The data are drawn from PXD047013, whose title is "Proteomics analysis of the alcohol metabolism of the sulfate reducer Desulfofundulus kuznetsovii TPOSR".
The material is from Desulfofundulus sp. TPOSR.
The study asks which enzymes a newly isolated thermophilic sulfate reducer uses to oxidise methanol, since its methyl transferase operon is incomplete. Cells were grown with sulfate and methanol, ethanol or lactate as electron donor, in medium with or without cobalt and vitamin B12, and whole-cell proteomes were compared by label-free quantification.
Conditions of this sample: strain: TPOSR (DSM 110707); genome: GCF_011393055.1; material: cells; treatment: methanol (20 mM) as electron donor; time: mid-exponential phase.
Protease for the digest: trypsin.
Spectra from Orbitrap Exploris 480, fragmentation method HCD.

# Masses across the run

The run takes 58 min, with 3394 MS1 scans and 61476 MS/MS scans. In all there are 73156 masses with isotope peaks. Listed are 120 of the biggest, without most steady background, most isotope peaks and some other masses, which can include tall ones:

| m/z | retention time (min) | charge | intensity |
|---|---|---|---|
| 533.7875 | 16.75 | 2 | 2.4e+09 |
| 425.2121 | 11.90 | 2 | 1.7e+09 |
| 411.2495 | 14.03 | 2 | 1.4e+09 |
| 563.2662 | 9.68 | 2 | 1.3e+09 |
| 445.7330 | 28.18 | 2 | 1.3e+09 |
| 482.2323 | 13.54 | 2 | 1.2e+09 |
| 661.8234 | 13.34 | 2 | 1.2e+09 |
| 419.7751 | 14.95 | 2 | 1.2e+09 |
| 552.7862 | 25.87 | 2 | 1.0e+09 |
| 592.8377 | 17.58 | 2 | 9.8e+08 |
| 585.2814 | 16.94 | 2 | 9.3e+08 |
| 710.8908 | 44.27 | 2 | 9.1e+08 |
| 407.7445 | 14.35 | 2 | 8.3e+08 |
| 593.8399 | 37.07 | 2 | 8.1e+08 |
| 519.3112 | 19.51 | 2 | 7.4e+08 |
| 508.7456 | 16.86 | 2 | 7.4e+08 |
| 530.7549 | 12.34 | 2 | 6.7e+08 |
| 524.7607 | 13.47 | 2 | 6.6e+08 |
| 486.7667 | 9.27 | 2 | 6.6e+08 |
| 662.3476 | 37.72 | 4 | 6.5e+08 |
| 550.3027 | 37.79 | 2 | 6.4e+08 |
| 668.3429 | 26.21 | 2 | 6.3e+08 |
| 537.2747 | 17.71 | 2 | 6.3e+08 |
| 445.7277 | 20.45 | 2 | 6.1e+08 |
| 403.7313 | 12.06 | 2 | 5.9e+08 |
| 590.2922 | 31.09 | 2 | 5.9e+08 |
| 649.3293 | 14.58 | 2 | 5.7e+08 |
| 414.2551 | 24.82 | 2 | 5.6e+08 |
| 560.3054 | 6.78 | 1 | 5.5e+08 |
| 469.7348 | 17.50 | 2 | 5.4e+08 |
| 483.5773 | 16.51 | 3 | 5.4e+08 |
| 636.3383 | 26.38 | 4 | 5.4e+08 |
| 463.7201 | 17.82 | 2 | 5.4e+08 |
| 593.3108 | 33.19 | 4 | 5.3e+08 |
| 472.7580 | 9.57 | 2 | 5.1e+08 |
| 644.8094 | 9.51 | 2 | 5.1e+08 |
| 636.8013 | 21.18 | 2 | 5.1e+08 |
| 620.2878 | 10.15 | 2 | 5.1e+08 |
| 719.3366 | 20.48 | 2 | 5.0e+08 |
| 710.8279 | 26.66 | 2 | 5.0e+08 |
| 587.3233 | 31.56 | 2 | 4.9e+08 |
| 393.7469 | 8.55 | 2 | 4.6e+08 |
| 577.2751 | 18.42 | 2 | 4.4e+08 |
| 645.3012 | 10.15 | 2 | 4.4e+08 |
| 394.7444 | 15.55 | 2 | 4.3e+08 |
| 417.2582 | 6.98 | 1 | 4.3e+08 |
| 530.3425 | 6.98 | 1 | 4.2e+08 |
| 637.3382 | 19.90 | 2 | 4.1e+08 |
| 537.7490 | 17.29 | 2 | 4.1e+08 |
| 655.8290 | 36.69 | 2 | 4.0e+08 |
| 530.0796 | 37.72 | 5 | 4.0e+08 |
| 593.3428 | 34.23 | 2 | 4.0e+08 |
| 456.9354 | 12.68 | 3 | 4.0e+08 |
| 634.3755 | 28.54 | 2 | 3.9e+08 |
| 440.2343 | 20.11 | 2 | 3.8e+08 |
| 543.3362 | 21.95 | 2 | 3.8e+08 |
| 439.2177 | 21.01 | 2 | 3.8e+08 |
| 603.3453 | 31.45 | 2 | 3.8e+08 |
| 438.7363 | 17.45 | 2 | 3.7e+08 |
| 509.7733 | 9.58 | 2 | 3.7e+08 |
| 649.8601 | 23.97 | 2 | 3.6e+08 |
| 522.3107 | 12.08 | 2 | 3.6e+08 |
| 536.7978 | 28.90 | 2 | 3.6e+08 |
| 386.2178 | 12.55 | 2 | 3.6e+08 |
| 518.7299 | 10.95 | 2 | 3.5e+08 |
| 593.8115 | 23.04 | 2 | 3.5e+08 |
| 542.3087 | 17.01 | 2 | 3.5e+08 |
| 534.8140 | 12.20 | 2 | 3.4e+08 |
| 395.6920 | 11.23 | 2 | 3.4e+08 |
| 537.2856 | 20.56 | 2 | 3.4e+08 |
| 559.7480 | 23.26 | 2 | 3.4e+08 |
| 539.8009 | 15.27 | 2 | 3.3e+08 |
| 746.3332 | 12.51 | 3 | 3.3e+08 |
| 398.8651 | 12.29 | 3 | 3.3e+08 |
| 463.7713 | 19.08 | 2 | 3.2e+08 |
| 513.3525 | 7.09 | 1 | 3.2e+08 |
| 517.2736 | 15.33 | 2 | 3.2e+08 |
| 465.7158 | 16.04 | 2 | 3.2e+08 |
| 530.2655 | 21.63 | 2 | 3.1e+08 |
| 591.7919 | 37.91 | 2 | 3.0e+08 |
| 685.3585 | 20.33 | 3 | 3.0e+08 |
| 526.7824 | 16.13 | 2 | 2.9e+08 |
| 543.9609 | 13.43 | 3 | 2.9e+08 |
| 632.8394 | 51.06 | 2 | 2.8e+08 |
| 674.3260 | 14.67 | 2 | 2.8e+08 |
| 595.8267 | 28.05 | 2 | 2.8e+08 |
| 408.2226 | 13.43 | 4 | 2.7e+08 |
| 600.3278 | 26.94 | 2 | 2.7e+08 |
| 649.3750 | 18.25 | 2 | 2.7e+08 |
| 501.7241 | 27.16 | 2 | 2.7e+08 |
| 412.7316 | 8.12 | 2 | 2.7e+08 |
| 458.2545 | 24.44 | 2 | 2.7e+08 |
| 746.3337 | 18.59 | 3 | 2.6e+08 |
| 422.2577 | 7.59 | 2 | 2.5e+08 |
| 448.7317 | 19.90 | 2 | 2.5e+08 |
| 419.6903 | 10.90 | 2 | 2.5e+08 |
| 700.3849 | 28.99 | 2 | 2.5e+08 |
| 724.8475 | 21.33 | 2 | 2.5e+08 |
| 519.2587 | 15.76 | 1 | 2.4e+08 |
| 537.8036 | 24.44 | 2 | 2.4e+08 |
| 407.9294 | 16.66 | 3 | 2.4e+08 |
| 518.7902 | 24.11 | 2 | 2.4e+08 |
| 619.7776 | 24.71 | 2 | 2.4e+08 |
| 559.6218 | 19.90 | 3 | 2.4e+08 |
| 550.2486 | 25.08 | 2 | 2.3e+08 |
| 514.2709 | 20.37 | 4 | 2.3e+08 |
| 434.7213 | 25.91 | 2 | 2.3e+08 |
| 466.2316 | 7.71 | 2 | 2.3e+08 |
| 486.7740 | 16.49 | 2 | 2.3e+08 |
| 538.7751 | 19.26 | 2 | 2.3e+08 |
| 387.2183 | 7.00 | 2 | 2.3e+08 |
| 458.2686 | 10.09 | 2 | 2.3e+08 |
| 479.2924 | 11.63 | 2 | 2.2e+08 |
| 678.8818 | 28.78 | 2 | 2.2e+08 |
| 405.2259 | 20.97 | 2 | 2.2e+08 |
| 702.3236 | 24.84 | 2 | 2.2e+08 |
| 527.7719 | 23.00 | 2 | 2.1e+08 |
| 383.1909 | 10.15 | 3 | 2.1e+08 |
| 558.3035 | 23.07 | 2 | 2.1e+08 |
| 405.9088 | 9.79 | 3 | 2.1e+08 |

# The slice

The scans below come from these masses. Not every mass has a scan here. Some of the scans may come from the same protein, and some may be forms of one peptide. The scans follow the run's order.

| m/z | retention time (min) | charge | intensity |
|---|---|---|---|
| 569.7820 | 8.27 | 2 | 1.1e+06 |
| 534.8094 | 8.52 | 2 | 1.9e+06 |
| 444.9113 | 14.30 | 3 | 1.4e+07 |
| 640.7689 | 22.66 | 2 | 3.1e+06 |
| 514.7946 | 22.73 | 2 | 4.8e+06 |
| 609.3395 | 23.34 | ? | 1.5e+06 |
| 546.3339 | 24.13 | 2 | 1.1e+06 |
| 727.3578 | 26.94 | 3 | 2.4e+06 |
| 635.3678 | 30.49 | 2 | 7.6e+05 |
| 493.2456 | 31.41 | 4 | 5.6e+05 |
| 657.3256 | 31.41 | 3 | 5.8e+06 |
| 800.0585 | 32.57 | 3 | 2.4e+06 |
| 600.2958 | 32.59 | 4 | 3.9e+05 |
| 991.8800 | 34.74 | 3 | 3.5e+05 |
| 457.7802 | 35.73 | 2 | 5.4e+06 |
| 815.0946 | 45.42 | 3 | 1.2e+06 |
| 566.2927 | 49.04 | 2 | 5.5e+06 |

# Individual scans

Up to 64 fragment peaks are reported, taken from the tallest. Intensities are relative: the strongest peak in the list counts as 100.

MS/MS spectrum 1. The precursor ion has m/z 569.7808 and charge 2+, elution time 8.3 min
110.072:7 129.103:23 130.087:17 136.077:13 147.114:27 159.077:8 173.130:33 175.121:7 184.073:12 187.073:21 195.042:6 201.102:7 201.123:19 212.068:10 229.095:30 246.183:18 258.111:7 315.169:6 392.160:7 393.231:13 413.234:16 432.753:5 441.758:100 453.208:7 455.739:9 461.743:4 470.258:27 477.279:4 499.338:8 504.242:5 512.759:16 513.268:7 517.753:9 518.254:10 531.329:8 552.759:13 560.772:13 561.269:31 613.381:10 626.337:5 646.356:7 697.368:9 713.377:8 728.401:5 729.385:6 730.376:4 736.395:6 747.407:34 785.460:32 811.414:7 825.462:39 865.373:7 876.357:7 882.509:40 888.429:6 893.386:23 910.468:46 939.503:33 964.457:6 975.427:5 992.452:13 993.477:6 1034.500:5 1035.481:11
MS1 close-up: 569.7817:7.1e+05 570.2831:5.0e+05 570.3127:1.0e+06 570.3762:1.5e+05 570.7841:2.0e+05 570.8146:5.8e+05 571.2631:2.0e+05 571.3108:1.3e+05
ID: NNYTDREVK (very strong)
From: Diaminopimelate epimerase (dapF, A0A1M6BQT5, Desulfofundulus thermosubterraneus)
Annotation: 129.103 [y1-H2O+], 130.087 [y1-NH3+], 136.077 [imm Y], 147.114 [y1+], 201.102 [a2+], 212.068 [b2-NH3+], 229.095 [b2+], 246.183 [y2+], 315.169 [y5-NH3++], 392.160 [b3+], 455.739 [y7++], 504.242 [y8-NH3++], 512.759 [y8++], 531.329 [y4+], 560.772 [parent-H2O++], 561.269 [parent-NH3++], 646.356 [y5+], 730.376 [y6-NH3+], 747.407 [y6+], 876.357 [b7-NH3+], 893.386 [b7+], 910.468 [y7+], 964.457 [a8+], 975.427 [b8-NH3+], 992.452 [b8+]

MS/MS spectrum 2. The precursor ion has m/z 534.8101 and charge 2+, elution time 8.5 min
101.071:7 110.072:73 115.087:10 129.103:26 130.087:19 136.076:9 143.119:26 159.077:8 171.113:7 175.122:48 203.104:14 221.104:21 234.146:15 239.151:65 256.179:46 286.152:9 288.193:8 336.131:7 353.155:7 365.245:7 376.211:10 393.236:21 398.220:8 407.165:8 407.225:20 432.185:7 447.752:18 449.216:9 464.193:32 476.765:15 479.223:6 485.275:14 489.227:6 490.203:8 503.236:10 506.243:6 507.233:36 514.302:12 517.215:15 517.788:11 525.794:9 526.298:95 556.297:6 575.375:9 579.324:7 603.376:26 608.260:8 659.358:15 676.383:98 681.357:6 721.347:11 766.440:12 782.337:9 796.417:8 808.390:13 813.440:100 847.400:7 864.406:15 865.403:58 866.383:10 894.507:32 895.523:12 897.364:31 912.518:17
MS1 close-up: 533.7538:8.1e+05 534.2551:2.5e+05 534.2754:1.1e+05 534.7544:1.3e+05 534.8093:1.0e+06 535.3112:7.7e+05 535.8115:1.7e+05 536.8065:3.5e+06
ID: VRHPLYQR (very strong)
From: Small ribosomal subunit protein uS17 (rpsQ, A0A1M6G8N6, Desulfofundulus thermosubterraneus)
Annotation: 101.071 [imm Q], 110.072 [imm H], 136.076 [imm Y], 175.122 [y1+], 239.151 [b2-NH3+], 256.179 [b2+], 286.152 [y2-NH3+], 365.245 [a3+], 376.211 [b3-NH3+], 393.236 [b3+], 407.225 [y6++], 447.752 [b7++], 449.216 [y3-NH3+], 476.765 [y7-NH3++], 485.275 [y7++], 525.794 [parent-H2O++], 526.298 [parent-NH3++], 579.324 [y4+], 603.376 [b5+], 659.358 [y5-NH3+], 676.383 [y5+], 766.440 [b6+], 796.417 [y6-NH3+], 813.440 [y6+], 894.507 [b7+]

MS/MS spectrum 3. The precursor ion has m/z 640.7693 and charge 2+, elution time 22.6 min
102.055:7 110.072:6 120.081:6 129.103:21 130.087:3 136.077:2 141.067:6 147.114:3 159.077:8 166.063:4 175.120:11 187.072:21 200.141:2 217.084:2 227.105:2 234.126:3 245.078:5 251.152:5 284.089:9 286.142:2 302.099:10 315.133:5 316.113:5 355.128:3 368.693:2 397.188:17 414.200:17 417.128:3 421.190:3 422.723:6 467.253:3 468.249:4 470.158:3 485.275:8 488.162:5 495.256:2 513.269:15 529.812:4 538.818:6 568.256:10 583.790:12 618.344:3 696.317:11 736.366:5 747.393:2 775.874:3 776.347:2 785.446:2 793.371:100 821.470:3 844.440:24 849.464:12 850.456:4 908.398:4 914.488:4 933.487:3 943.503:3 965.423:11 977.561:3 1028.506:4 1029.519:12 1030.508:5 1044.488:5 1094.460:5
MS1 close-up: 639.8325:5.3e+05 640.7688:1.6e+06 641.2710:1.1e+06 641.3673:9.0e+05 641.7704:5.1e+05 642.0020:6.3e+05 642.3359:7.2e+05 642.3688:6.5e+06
ID: ADEGDPGAFMDR (very strong)
From: NAD(P)-dependent iron-only hydrogenase diaphorase component flavoprotein (SAMN02745219_01251, A0A1M6EML6, Desulfofundulus thermosubterraneus)
Annotation: 102.055 [imm E], 120.081 [imm F], 159.077 [a2+], 175.120 [y1+], 187.072 [b2+], 217.084 [int. DE-CO], 245.078 [int. DE], 284.089 [int. DEG-H2O], 302.099 [int. DEG], 316.113 [b3+], 355.128 [b4-H2O+], 397.188 [y7++], 417.128 [int. DEGD], 421.190 [y3+], 470.158 [b5-H2O+], 488.162 [b5+], 568.256 [y4+], 696.317 [y6+], 776.347 [y7-NH3+], 793.371 [y7+], 908.398 [y8+], 965.423 [y9+], 1094.460 [y10+]

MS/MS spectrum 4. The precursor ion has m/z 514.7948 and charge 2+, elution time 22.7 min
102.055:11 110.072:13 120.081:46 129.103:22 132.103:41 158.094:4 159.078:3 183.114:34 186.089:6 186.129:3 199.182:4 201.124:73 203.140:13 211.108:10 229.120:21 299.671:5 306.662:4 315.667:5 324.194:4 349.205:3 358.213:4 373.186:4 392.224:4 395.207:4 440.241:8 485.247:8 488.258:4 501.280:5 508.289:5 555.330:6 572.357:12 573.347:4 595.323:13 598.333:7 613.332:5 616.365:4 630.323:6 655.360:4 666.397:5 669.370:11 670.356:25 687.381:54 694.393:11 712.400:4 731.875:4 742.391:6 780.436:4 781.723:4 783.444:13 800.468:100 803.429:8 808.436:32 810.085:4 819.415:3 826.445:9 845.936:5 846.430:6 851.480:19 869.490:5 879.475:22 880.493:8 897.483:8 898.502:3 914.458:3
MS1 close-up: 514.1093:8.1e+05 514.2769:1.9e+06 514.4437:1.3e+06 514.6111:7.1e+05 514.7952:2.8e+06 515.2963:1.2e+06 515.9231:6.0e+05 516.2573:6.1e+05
ID: EVIDRVNAL (very strong)
From: LL-diaminopimelate aminotransferase (dapL, A0A1M6BR64, Desulfofundulus thermosubterraneus)
Annotation: 102.055 [a1+], 132.103 [y1+], 158.094 [int. NA-CO], 186.089 [int. NA], 201.124 [a2+], 203.140 [y2+], 211.108 [b2-H2O+], 229.120 [b2+], 324.194 [b3-H2O+], 392.224 [y7-NH3++], 440.241 [b8-H2O++], 485.247 [int. DRVN], 555.330 [y5-NH3+], 572.357 [y5+], 595.323 [b5-H2O+], 613.332 [b5+], 669.370 [y6-H2O+], 670.356 [y6-NH3+], 687.381 [y6+], 694.393 [b6-H2O+], 712.400 [b6+], 783.444 [y7-NH3+], 800.468 [y7+], 808.436 [b7-H2O+], 826.445 [b7+], 869.490 [a8+], 879.475 [b8-H2O+], 897.483 [b8+]

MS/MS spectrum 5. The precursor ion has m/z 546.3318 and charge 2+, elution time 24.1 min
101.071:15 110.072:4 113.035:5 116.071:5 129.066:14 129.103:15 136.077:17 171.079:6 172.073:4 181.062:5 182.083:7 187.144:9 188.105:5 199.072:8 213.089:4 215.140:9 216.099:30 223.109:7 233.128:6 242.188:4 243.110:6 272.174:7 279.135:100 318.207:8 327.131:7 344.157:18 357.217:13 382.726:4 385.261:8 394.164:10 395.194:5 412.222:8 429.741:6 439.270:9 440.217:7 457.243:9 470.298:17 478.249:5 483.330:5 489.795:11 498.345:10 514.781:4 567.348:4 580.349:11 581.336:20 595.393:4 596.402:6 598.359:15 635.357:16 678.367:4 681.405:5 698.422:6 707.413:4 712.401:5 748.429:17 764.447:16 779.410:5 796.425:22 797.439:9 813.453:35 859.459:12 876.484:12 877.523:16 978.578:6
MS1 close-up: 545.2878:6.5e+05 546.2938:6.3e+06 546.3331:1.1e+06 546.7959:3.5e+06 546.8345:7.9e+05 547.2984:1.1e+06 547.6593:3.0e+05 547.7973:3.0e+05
ID: ITIEHILPR (strong)
From: DUF262 domain-containing protein (SAMN02745219_00395, A0A1M6BD35, Desulfofundulus thermosubterraneus)
Annotation: 110.072 [imm H], 187.144 [a2+], 215.140 [b2+], 272.174 [y2+], 318.207 [y5++], 382.726 [y6++], 385.261 [y3+], 439.270 [y7++], 489.795 [y8++], 498.345 [y4+], 707.413 [b6+], 764.447 [y6+], 877.523 [y7+], 978.578 [y8+]

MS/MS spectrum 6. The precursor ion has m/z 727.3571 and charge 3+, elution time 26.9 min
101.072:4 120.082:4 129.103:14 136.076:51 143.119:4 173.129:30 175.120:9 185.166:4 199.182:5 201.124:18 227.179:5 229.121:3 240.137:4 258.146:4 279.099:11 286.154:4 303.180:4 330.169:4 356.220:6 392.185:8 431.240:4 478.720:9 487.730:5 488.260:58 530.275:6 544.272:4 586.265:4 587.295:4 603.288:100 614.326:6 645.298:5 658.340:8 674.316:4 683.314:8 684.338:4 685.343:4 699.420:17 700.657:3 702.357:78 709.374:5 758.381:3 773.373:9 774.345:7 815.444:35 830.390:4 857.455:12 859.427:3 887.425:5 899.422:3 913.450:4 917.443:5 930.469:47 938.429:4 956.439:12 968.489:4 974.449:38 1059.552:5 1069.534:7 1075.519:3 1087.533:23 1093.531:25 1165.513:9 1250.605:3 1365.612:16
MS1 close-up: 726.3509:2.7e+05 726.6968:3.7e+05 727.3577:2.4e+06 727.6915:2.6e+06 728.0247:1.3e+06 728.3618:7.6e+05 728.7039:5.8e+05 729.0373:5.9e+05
ID: TVEKEADGSGLYDLVDGQQR (very strong)
From: DUF262 domain-containing protein (SAMN02745219_00395, A0A1M6BD35, Desulfofundulus thermosubterraneus)
Annotation: 101.072 [imm Q], 136.076 [imm Y], 173.129 [a2+], 175.120 [y1+], 201.124 [b2+], 229.121 [int. VE], 240.137 [int. EK-H2O], 258.146 [int. EK], 279.099 [int. YD], 286.154 [y2-NH3+], 303.180 [y2+], 330.169 [b3+], 392.185 [int. LYD], 431.240 [y3+], 478.720 [b10-H2O++], 487.730 [b10++], 488.260 [y4+], 544.272 [b11++], 586.265 [y5-NH3+], 603.288 [y5+], 658.340 [b6+], 674.316 [b13-H2O++], 683.314 [b13++], 684.338 [y6-H2O+], 702.357 [y6+], 773.373 [b7+], 815.444 [y7+], 830.390 [b8+], 899.422 [b9-H2O+], 913.450 [y8-NH3+], 917.443 [y17-NH3++], 930.469 [y8+], 956.439 [b10-H2O+], 974.449 [b10+], 1069.534 [b11-H2O+], 1075.519 [y9-H2O+], 1087.533 [b11+], 1093.531 [y9+], 1250.605 [b12+], 1365.612 [b13+]

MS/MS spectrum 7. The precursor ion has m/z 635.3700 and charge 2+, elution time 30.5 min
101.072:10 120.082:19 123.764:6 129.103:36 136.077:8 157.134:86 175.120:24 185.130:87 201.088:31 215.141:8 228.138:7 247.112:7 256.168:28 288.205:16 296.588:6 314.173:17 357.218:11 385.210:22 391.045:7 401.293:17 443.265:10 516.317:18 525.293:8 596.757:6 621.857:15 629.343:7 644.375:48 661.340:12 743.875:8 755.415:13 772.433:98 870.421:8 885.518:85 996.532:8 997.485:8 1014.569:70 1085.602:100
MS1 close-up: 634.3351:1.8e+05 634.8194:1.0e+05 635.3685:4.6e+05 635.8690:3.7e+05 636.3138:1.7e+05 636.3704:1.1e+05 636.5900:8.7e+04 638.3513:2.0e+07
ID: ALAELQQDILR (strong)
From: Phosphate-specific transport system accessory protein PhoU (SAMN02745219_00663, A0A1M6CFH1, Desulfofundulus thermosubterraneus)
Annotation: 101.072 [imm Q], 157.134 [a2+], 175.120 [y1+], 185.130 [b2+], 201.088 [int. AE], 256.168 [b3+], 288.205 [y2+], 314.173 [int. LAE], 357.218 [a4+], 385.210 [b4+], 401.293 [y3+], 443.265 [y7++], 516.317 [y4+], 644.375 [y5+], 755.415 [y6-NH3+], 772.433 [y6+], 885.518 [y7+], 1014.569 [y8+], 1085.602 [y9+]

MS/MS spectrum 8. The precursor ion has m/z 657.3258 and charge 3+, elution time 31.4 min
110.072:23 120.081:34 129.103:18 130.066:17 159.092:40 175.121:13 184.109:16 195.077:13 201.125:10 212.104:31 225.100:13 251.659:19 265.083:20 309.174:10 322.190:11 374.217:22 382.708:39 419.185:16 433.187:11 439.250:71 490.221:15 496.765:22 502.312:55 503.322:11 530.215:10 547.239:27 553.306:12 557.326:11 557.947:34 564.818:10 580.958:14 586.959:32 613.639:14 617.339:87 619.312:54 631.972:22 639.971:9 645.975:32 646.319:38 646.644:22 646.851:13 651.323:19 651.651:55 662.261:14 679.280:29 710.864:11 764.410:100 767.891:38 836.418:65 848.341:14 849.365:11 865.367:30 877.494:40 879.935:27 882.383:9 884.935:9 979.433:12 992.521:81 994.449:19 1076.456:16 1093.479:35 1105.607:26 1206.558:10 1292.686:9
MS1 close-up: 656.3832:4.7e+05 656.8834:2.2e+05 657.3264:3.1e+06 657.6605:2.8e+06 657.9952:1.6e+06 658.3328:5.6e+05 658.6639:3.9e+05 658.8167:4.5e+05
ID: NPSHNEWLDLFDKQAR (very strong)
From: DUF262 domain-containing protein (SAMN02745219_00395, A0A1M6BD35, Desulfofundulus thermosubterraneus)
Annotation: 110.072 [imm H], 120.081 [imm F], 159.092 [imm W], 175.121 [y1+], 184.109 [a2+], 195.077 [b2-NH3+], 212.104 [b2+], 225.100 [int. SH], 251.659 [y4++], 309.174 [y5++], 374.217 [y3+], 382.708 [y6++], 433.187 [b7++], 439.250 [y7++], 496.765 [y8++], 502.312 [y4+], 547.239 [b9++], 553.306 [y9++], 557.947 [y13+++], 586.959 [y14+++], 617.339 [y5+], 619.312 [y15+++], 651.323 [parent-H2O+++], 651.651 [parent-NH3+++], 662.261 [b6-NH3+], 679.280 [b6+], 710.864 [y11++], 764.410 [y6+], 767.891 [y12++], 836.418 [y13++], 848.341 [b7-NH3+], 865.367 [b7+], 877.494 [y7+], 879.935 [y14++], 992.521 [y8+], 1076.456 [b9-NH3+], 1093.479 [b9+], 1105.607 [y9+], 1206.558 [b10+]

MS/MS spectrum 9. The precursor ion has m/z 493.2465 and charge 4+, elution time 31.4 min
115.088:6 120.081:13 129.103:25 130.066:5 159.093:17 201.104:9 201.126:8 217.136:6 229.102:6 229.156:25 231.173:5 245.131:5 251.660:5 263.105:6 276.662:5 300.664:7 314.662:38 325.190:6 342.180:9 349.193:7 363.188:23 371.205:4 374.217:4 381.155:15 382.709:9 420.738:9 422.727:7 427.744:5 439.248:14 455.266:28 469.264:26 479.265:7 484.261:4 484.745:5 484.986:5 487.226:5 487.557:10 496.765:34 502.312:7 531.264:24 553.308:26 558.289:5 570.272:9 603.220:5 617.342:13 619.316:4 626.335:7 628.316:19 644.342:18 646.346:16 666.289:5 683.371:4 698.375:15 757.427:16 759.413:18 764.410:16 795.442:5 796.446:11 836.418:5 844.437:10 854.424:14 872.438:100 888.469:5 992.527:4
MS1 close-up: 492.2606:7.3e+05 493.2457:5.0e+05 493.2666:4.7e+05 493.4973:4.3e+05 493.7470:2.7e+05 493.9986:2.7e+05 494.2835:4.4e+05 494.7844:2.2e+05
Same neutral mass as scan 8, at another charge and at about the same time. Shared peaks include scan 8's y6+, y6++, y7++, y8+, y8++, y9++, y13++ and y15+++.
ID: NPSHNEWLDLFDKQAR (very strong)
From: DUF262 domain-containing protein (SAMN02745219_00395, A0A1M6BD35, Desulfofundulus thermosubterraneus)
Annotation: 120.081 [imm F], 159.093 [imm W], 251.660 [y4++], 300.664 [y5-NH3++], 374.217 [y3+], 381.155 [int. HNE], 382.709 [y6++], 439.248 [y7++], 496.765 [y8++], 502.312 [y4+], 553.308 [y9++], 617.342 [y5+], 619.316 [y15+++], 646.346 [y10++], 764.410 [y6+], 836.418 [y13++], 992.527 [y8+]

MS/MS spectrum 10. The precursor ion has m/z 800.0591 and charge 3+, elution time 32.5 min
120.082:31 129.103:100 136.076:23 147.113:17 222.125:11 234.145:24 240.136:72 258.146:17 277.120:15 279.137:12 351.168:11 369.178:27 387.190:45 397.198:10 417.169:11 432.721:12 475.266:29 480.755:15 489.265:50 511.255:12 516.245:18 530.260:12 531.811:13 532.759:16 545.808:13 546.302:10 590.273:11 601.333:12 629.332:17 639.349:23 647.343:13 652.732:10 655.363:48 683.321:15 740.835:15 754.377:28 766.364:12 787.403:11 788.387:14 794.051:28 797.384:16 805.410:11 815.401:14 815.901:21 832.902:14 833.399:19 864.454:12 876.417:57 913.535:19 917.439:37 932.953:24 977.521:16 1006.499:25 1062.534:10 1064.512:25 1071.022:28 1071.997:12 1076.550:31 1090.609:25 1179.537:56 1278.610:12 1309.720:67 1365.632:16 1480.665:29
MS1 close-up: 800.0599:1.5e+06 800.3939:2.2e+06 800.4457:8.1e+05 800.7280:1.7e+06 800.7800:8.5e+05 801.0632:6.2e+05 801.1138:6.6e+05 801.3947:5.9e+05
ID: EKEFLSAIDSVDFYDKNYSK (very strong)
From: DUF262 domain-containing protein (SAMN02745219_00395, A0A1M6BD35, Desulfofundulus thermosubterraneus)
Annotation: 120.082 [imm F], 129.103 [y1-H2O+], 136.076 [imm Y], 147.113 [y1+], 234.145 [y2+], 240.136 [b2-H2O+], 258.146 [b2+], 277.120 [int. EF], 369.178 [b3-H2O+], 387.190 [b3+], 511.255 [y4+], 516.245 [b4-H2O+], 532.759 [y8++], 590.273 [y9++], 629.332 [b5-H2O+], 639.349 [y5+], 647.343 [b5+], 683.321 [y11++], 740.835 [y12++], 754.377 [y6+], 787.403 [b7-H2O+], 788.387 [b7-NH3+], 794.051 [parent-H2O+++], 797.384 [y13++], 805.410 [b7+], 832.902 [y14++], 833.399 [y14++ M+1], 876.417 [y15++], 917.439 [y7+], 932.953 [y16++], 1006.499 [y17++], 1064.512 [y8+], 1071.022 [y18++], 1179.537 [y9+], 1278.610 [y10+], 1365.632 [y11+], 1480.665 [y12+]

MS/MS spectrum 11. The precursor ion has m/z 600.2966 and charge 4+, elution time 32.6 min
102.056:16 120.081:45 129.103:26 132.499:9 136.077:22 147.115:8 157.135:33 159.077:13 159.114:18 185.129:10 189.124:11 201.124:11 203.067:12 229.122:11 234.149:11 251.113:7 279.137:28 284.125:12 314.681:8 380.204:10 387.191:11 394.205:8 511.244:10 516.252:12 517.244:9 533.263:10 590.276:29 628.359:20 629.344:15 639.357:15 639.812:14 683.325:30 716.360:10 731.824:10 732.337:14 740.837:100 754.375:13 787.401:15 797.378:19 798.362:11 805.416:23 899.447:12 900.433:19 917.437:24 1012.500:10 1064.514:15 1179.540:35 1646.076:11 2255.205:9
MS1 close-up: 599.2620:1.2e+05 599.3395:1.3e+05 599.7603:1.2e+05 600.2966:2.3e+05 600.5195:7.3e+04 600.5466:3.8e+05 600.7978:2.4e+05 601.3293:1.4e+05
The same neutral mass as scan 10, at another charge and at about the same time. Recurring here: scan 10's y6+, y7+, y8+, y9+, y9++, y11++, y12++ and y13++.
ID: EKEFLSAIDSVDFYDKNYSK (very strong)
From: DUF262 domain-containing protein (SAMN02745219_00395, A0A1M6BD35, Desulfofundulus thermosubterraneus)
Annotation: 102.056 [a1+], 120.081 [imm F], 129.103 [y1-H2O+], 136.077 [imm Y], 147.115 [y1+], 157.135 [int. AI-CO], 159.077 [int. SA], 185.129 [int. AI], 201.124 [int. LS], 203.067 [int. DS], 229.122 [int. ID], 234.149 [y2+], 387.191 [b3+], 394.205 [b7-H2O++], 511.244 [y4+], 516.252 [b4-H2O+], 590.276 [y9++], 629.344 [b5-H2O+], 639.357 [y5+], 639.812 [y10++], 683.325 [y11++], 716.360 [b6-H2O+], 731.824 [y12-H2O++], 732.337 [y12-NH3++], 740.837 [y12++], 754.375 [y6+], 787.401 [b7-H2O+], 797.378 [y13++], 805.416 [b7+], 899.447 [y7-H2O+], 900.433 [y7-NH3+], 917.437 [y7+], 1064.514 [y8+], 1179.540 [y9+]

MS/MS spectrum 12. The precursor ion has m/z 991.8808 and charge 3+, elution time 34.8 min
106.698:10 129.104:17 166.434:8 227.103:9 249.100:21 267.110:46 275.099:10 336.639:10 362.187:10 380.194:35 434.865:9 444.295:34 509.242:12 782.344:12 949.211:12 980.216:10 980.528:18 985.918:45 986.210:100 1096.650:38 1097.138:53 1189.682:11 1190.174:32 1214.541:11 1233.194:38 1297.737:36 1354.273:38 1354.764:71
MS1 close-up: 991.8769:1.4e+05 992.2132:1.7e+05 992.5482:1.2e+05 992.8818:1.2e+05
ID: no reliable match

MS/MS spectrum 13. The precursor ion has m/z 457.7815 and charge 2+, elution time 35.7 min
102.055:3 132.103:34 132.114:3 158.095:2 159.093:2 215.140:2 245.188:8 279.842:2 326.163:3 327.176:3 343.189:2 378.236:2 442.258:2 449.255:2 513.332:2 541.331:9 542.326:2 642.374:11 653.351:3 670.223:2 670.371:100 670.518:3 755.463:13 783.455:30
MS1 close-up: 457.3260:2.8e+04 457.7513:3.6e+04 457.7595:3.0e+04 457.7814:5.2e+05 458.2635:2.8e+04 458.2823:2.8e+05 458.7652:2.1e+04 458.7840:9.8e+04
ID: WRVVEIL (very strong)
From: Small ribosomal subunit protein uS17 (rpsQ, A0A1M6G8N6, Desulfofundulus thermosubterraneus)
Annotation: 102.055 [imm E], 132.103 [y1+], 159.093 [imm W], 245.188 [y2+], 326.163 [b2-NH3+], 327.176 [b5-NH3++], 343.189 [b2+], 442.258 [b3+], 513.332 [a4+], 541.331 [b4+], 642.374 [a5+], 670.371 [b5+], 755.463 [a6+], 783.455 [b6+]

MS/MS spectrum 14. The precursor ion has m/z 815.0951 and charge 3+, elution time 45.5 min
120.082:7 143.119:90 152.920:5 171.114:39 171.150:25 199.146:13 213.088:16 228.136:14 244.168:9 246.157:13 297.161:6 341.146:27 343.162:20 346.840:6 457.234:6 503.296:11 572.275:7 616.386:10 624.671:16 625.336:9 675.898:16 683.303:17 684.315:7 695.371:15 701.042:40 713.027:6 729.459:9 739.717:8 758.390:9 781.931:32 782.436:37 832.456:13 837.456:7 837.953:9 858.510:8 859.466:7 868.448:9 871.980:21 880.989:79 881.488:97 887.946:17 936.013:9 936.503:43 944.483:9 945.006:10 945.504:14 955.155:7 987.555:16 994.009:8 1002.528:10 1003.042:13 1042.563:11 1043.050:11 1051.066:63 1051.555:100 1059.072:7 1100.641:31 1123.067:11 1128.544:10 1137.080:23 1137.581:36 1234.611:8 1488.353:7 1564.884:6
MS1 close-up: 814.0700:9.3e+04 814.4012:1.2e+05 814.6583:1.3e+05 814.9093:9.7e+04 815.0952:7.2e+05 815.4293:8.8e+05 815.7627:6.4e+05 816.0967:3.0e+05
ID: GIGDPDQPTPDHIIEELIKEAR (very strong)
From: LL-diaminopimelate aminotransferase (dapL, A0A1M6BR64, Desulfofundulus thermosubterraneus)
Annotation: 143.119 [a2+], 171.114 [b2+], 213.088 [int. DP], 228.136 [b3+], 246.157 [y2+], 341.146 [int. PDQ], 343.162 [b4+], 503.296 [y4+], 616.386 [y5+], 675.898 [y11++], 683.303 [b7+], 729.459 [y6+], 758.390 [y20+++], 781.931 [y13++], 782.436 [y13++ M+1], 832.456 [y14++], 858.510 [y7+], 871.980 [y15-H2O++], 880.989 [y15++], 881.488 [y15++ M+1], 936.013 [y16-H2O++], 936.503 [y16-NH3++], 945.006 [y16++], 945.504 [y16++ M+1], 987.555 [y8+], 994.009 [y17-NH3++], 1002.528 [y17++], 1051.066 [y18++], 1100.641 [y9+], 1137.080 [y20++], 1137.581 [y20++ M+1]

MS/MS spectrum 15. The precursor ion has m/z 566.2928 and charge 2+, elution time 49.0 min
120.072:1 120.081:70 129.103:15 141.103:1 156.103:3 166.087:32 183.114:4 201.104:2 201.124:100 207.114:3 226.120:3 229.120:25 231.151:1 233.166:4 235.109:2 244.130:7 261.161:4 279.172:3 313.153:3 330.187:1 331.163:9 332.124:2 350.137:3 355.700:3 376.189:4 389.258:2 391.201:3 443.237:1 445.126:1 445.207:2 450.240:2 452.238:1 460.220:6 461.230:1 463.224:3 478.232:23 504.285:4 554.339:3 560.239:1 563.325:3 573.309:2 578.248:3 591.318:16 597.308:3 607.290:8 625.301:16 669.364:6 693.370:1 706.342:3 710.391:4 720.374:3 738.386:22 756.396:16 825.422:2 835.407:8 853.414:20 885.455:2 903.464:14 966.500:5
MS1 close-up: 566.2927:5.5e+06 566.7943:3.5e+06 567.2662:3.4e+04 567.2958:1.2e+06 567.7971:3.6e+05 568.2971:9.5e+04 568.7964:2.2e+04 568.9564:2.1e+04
ID: DLFSDKFLF (very strong)
From: DUF262 domain-containing protein (SAMN02745219_00395, A0A1M6BD35, Desulfofundulus thermosubterraneus)
Annotation: 120.081 [imm F], 166.087 [y1+], 201.124 [a2+], 207.114 [int. FS-CO], 229.120 [b2+], 235.109 [int. FS], 244.130 [int. DK], 261.161 [y2-H2O+], 279.172 [y2+], 313.153 [int. SDK-H2O], 331.163 [int. SDK], 332.124 [int. FSD-H2O], 350.137 [int. FSD], 376.189 [b3+], 389.258 [int. KFL], 391.201 [int. DKF], 443.237 [y7-H2O++], 445.207 [b4-H2O+], 452.238 [y7++], 463.224 [b4+], 478.232 [int. FSDK], 504.285 [int. DKFL], 554.339 [y4+], 560.239 [b5-H2O+], 578.248 [b5+], 669.364 [y5+], 706.342 [b6+], 738.386 [y6-H2O+], 756.396 [y6+], 825.422 [a7+], 835.407 [b7-H2O+], 853.414 [b7+], 885.455 [y7-H2O+], 903.464 [y7+], 966.500 [b8+]

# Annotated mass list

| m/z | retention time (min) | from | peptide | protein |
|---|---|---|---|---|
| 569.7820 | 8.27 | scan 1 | NNYTDREVK | dapF |
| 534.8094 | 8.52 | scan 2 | VRHPLYQR | rpsQ |
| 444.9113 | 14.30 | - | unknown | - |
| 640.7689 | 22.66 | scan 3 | ADEGDPGAFMDR | NAD(P)-dependent iron-only hydrogenase diaphorase component flavoprotein (A0A1M6EML6) |
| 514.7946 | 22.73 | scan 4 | EVIDRVNAL | dapL |
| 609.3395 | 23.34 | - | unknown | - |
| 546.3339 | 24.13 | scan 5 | ITIEHILPR | DUF262 domain-containing protein (A0A1M6BD35) |
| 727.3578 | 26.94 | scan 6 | TVEKEADGSGLYDLVDGQQR | DUF262 domain-containing protein (A0A1M6BD35) |
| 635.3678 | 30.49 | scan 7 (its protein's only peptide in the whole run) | ALAELQQDILR | Phosphate-specific transport system accessory protein PhoU (A0A1M6CFH1) (rests on one peptide) |
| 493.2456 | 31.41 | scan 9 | NPSHNEWLDLFDKQAR | DUF262 domain-containing protein (A0A1M6BD35) |
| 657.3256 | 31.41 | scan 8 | NPSHNEWLDLFDKQAR | DUF262 domain-containing protein (A0A1M6BD35) |
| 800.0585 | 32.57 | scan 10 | EKEFLSAIDSVDFYDKNYSK | DUF262 domain-containing protein (A0A1M6BD35) |
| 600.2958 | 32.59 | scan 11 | EKEFLSAIDSVDFYDKNYSK | DUF262 domain-containing protein (A0A1M6BD35) |
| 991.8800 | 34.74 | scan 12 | unknown | - |
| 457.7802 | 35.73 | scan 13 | WRVVEIL | rpsQ |
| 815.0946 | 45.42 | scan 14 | GIGDPDQPTPDHIIEELIKEAR | dapL |
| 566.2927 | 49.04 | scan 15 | DLFSDKFLF | DUF262 domain-containing protein (A0A1M6BD35) |

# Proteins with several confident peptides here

- Scans 2 and 13: 2 peptides of Small ribosomal subunit protein uS17 (rpsQ, A0A1M6G8N6, Desulfofundulus thermosubterraneus). These scans cover residues 31-38 and 75-81 of its 87 residues.
- Scans 4 and 14: 2 peptides of LL-diaminopimelate aminotransferase (dapL, A0A1M6BR64, Desulfofundulus thermosubterraneus). These scans cover residues 38-59 and 290-298 of its 392 residues.
- Scans 5, 6, 8, 9, 10, 11 and 15: 5 peptides of DUF262 domain-containing protein (SAMN02745219_00395, A0A1M6BD35, Desulfofundulus thermosubterraneus). These scans cover residues 13-21, 64-83, 423-442 and 466-490 of its 564 residues.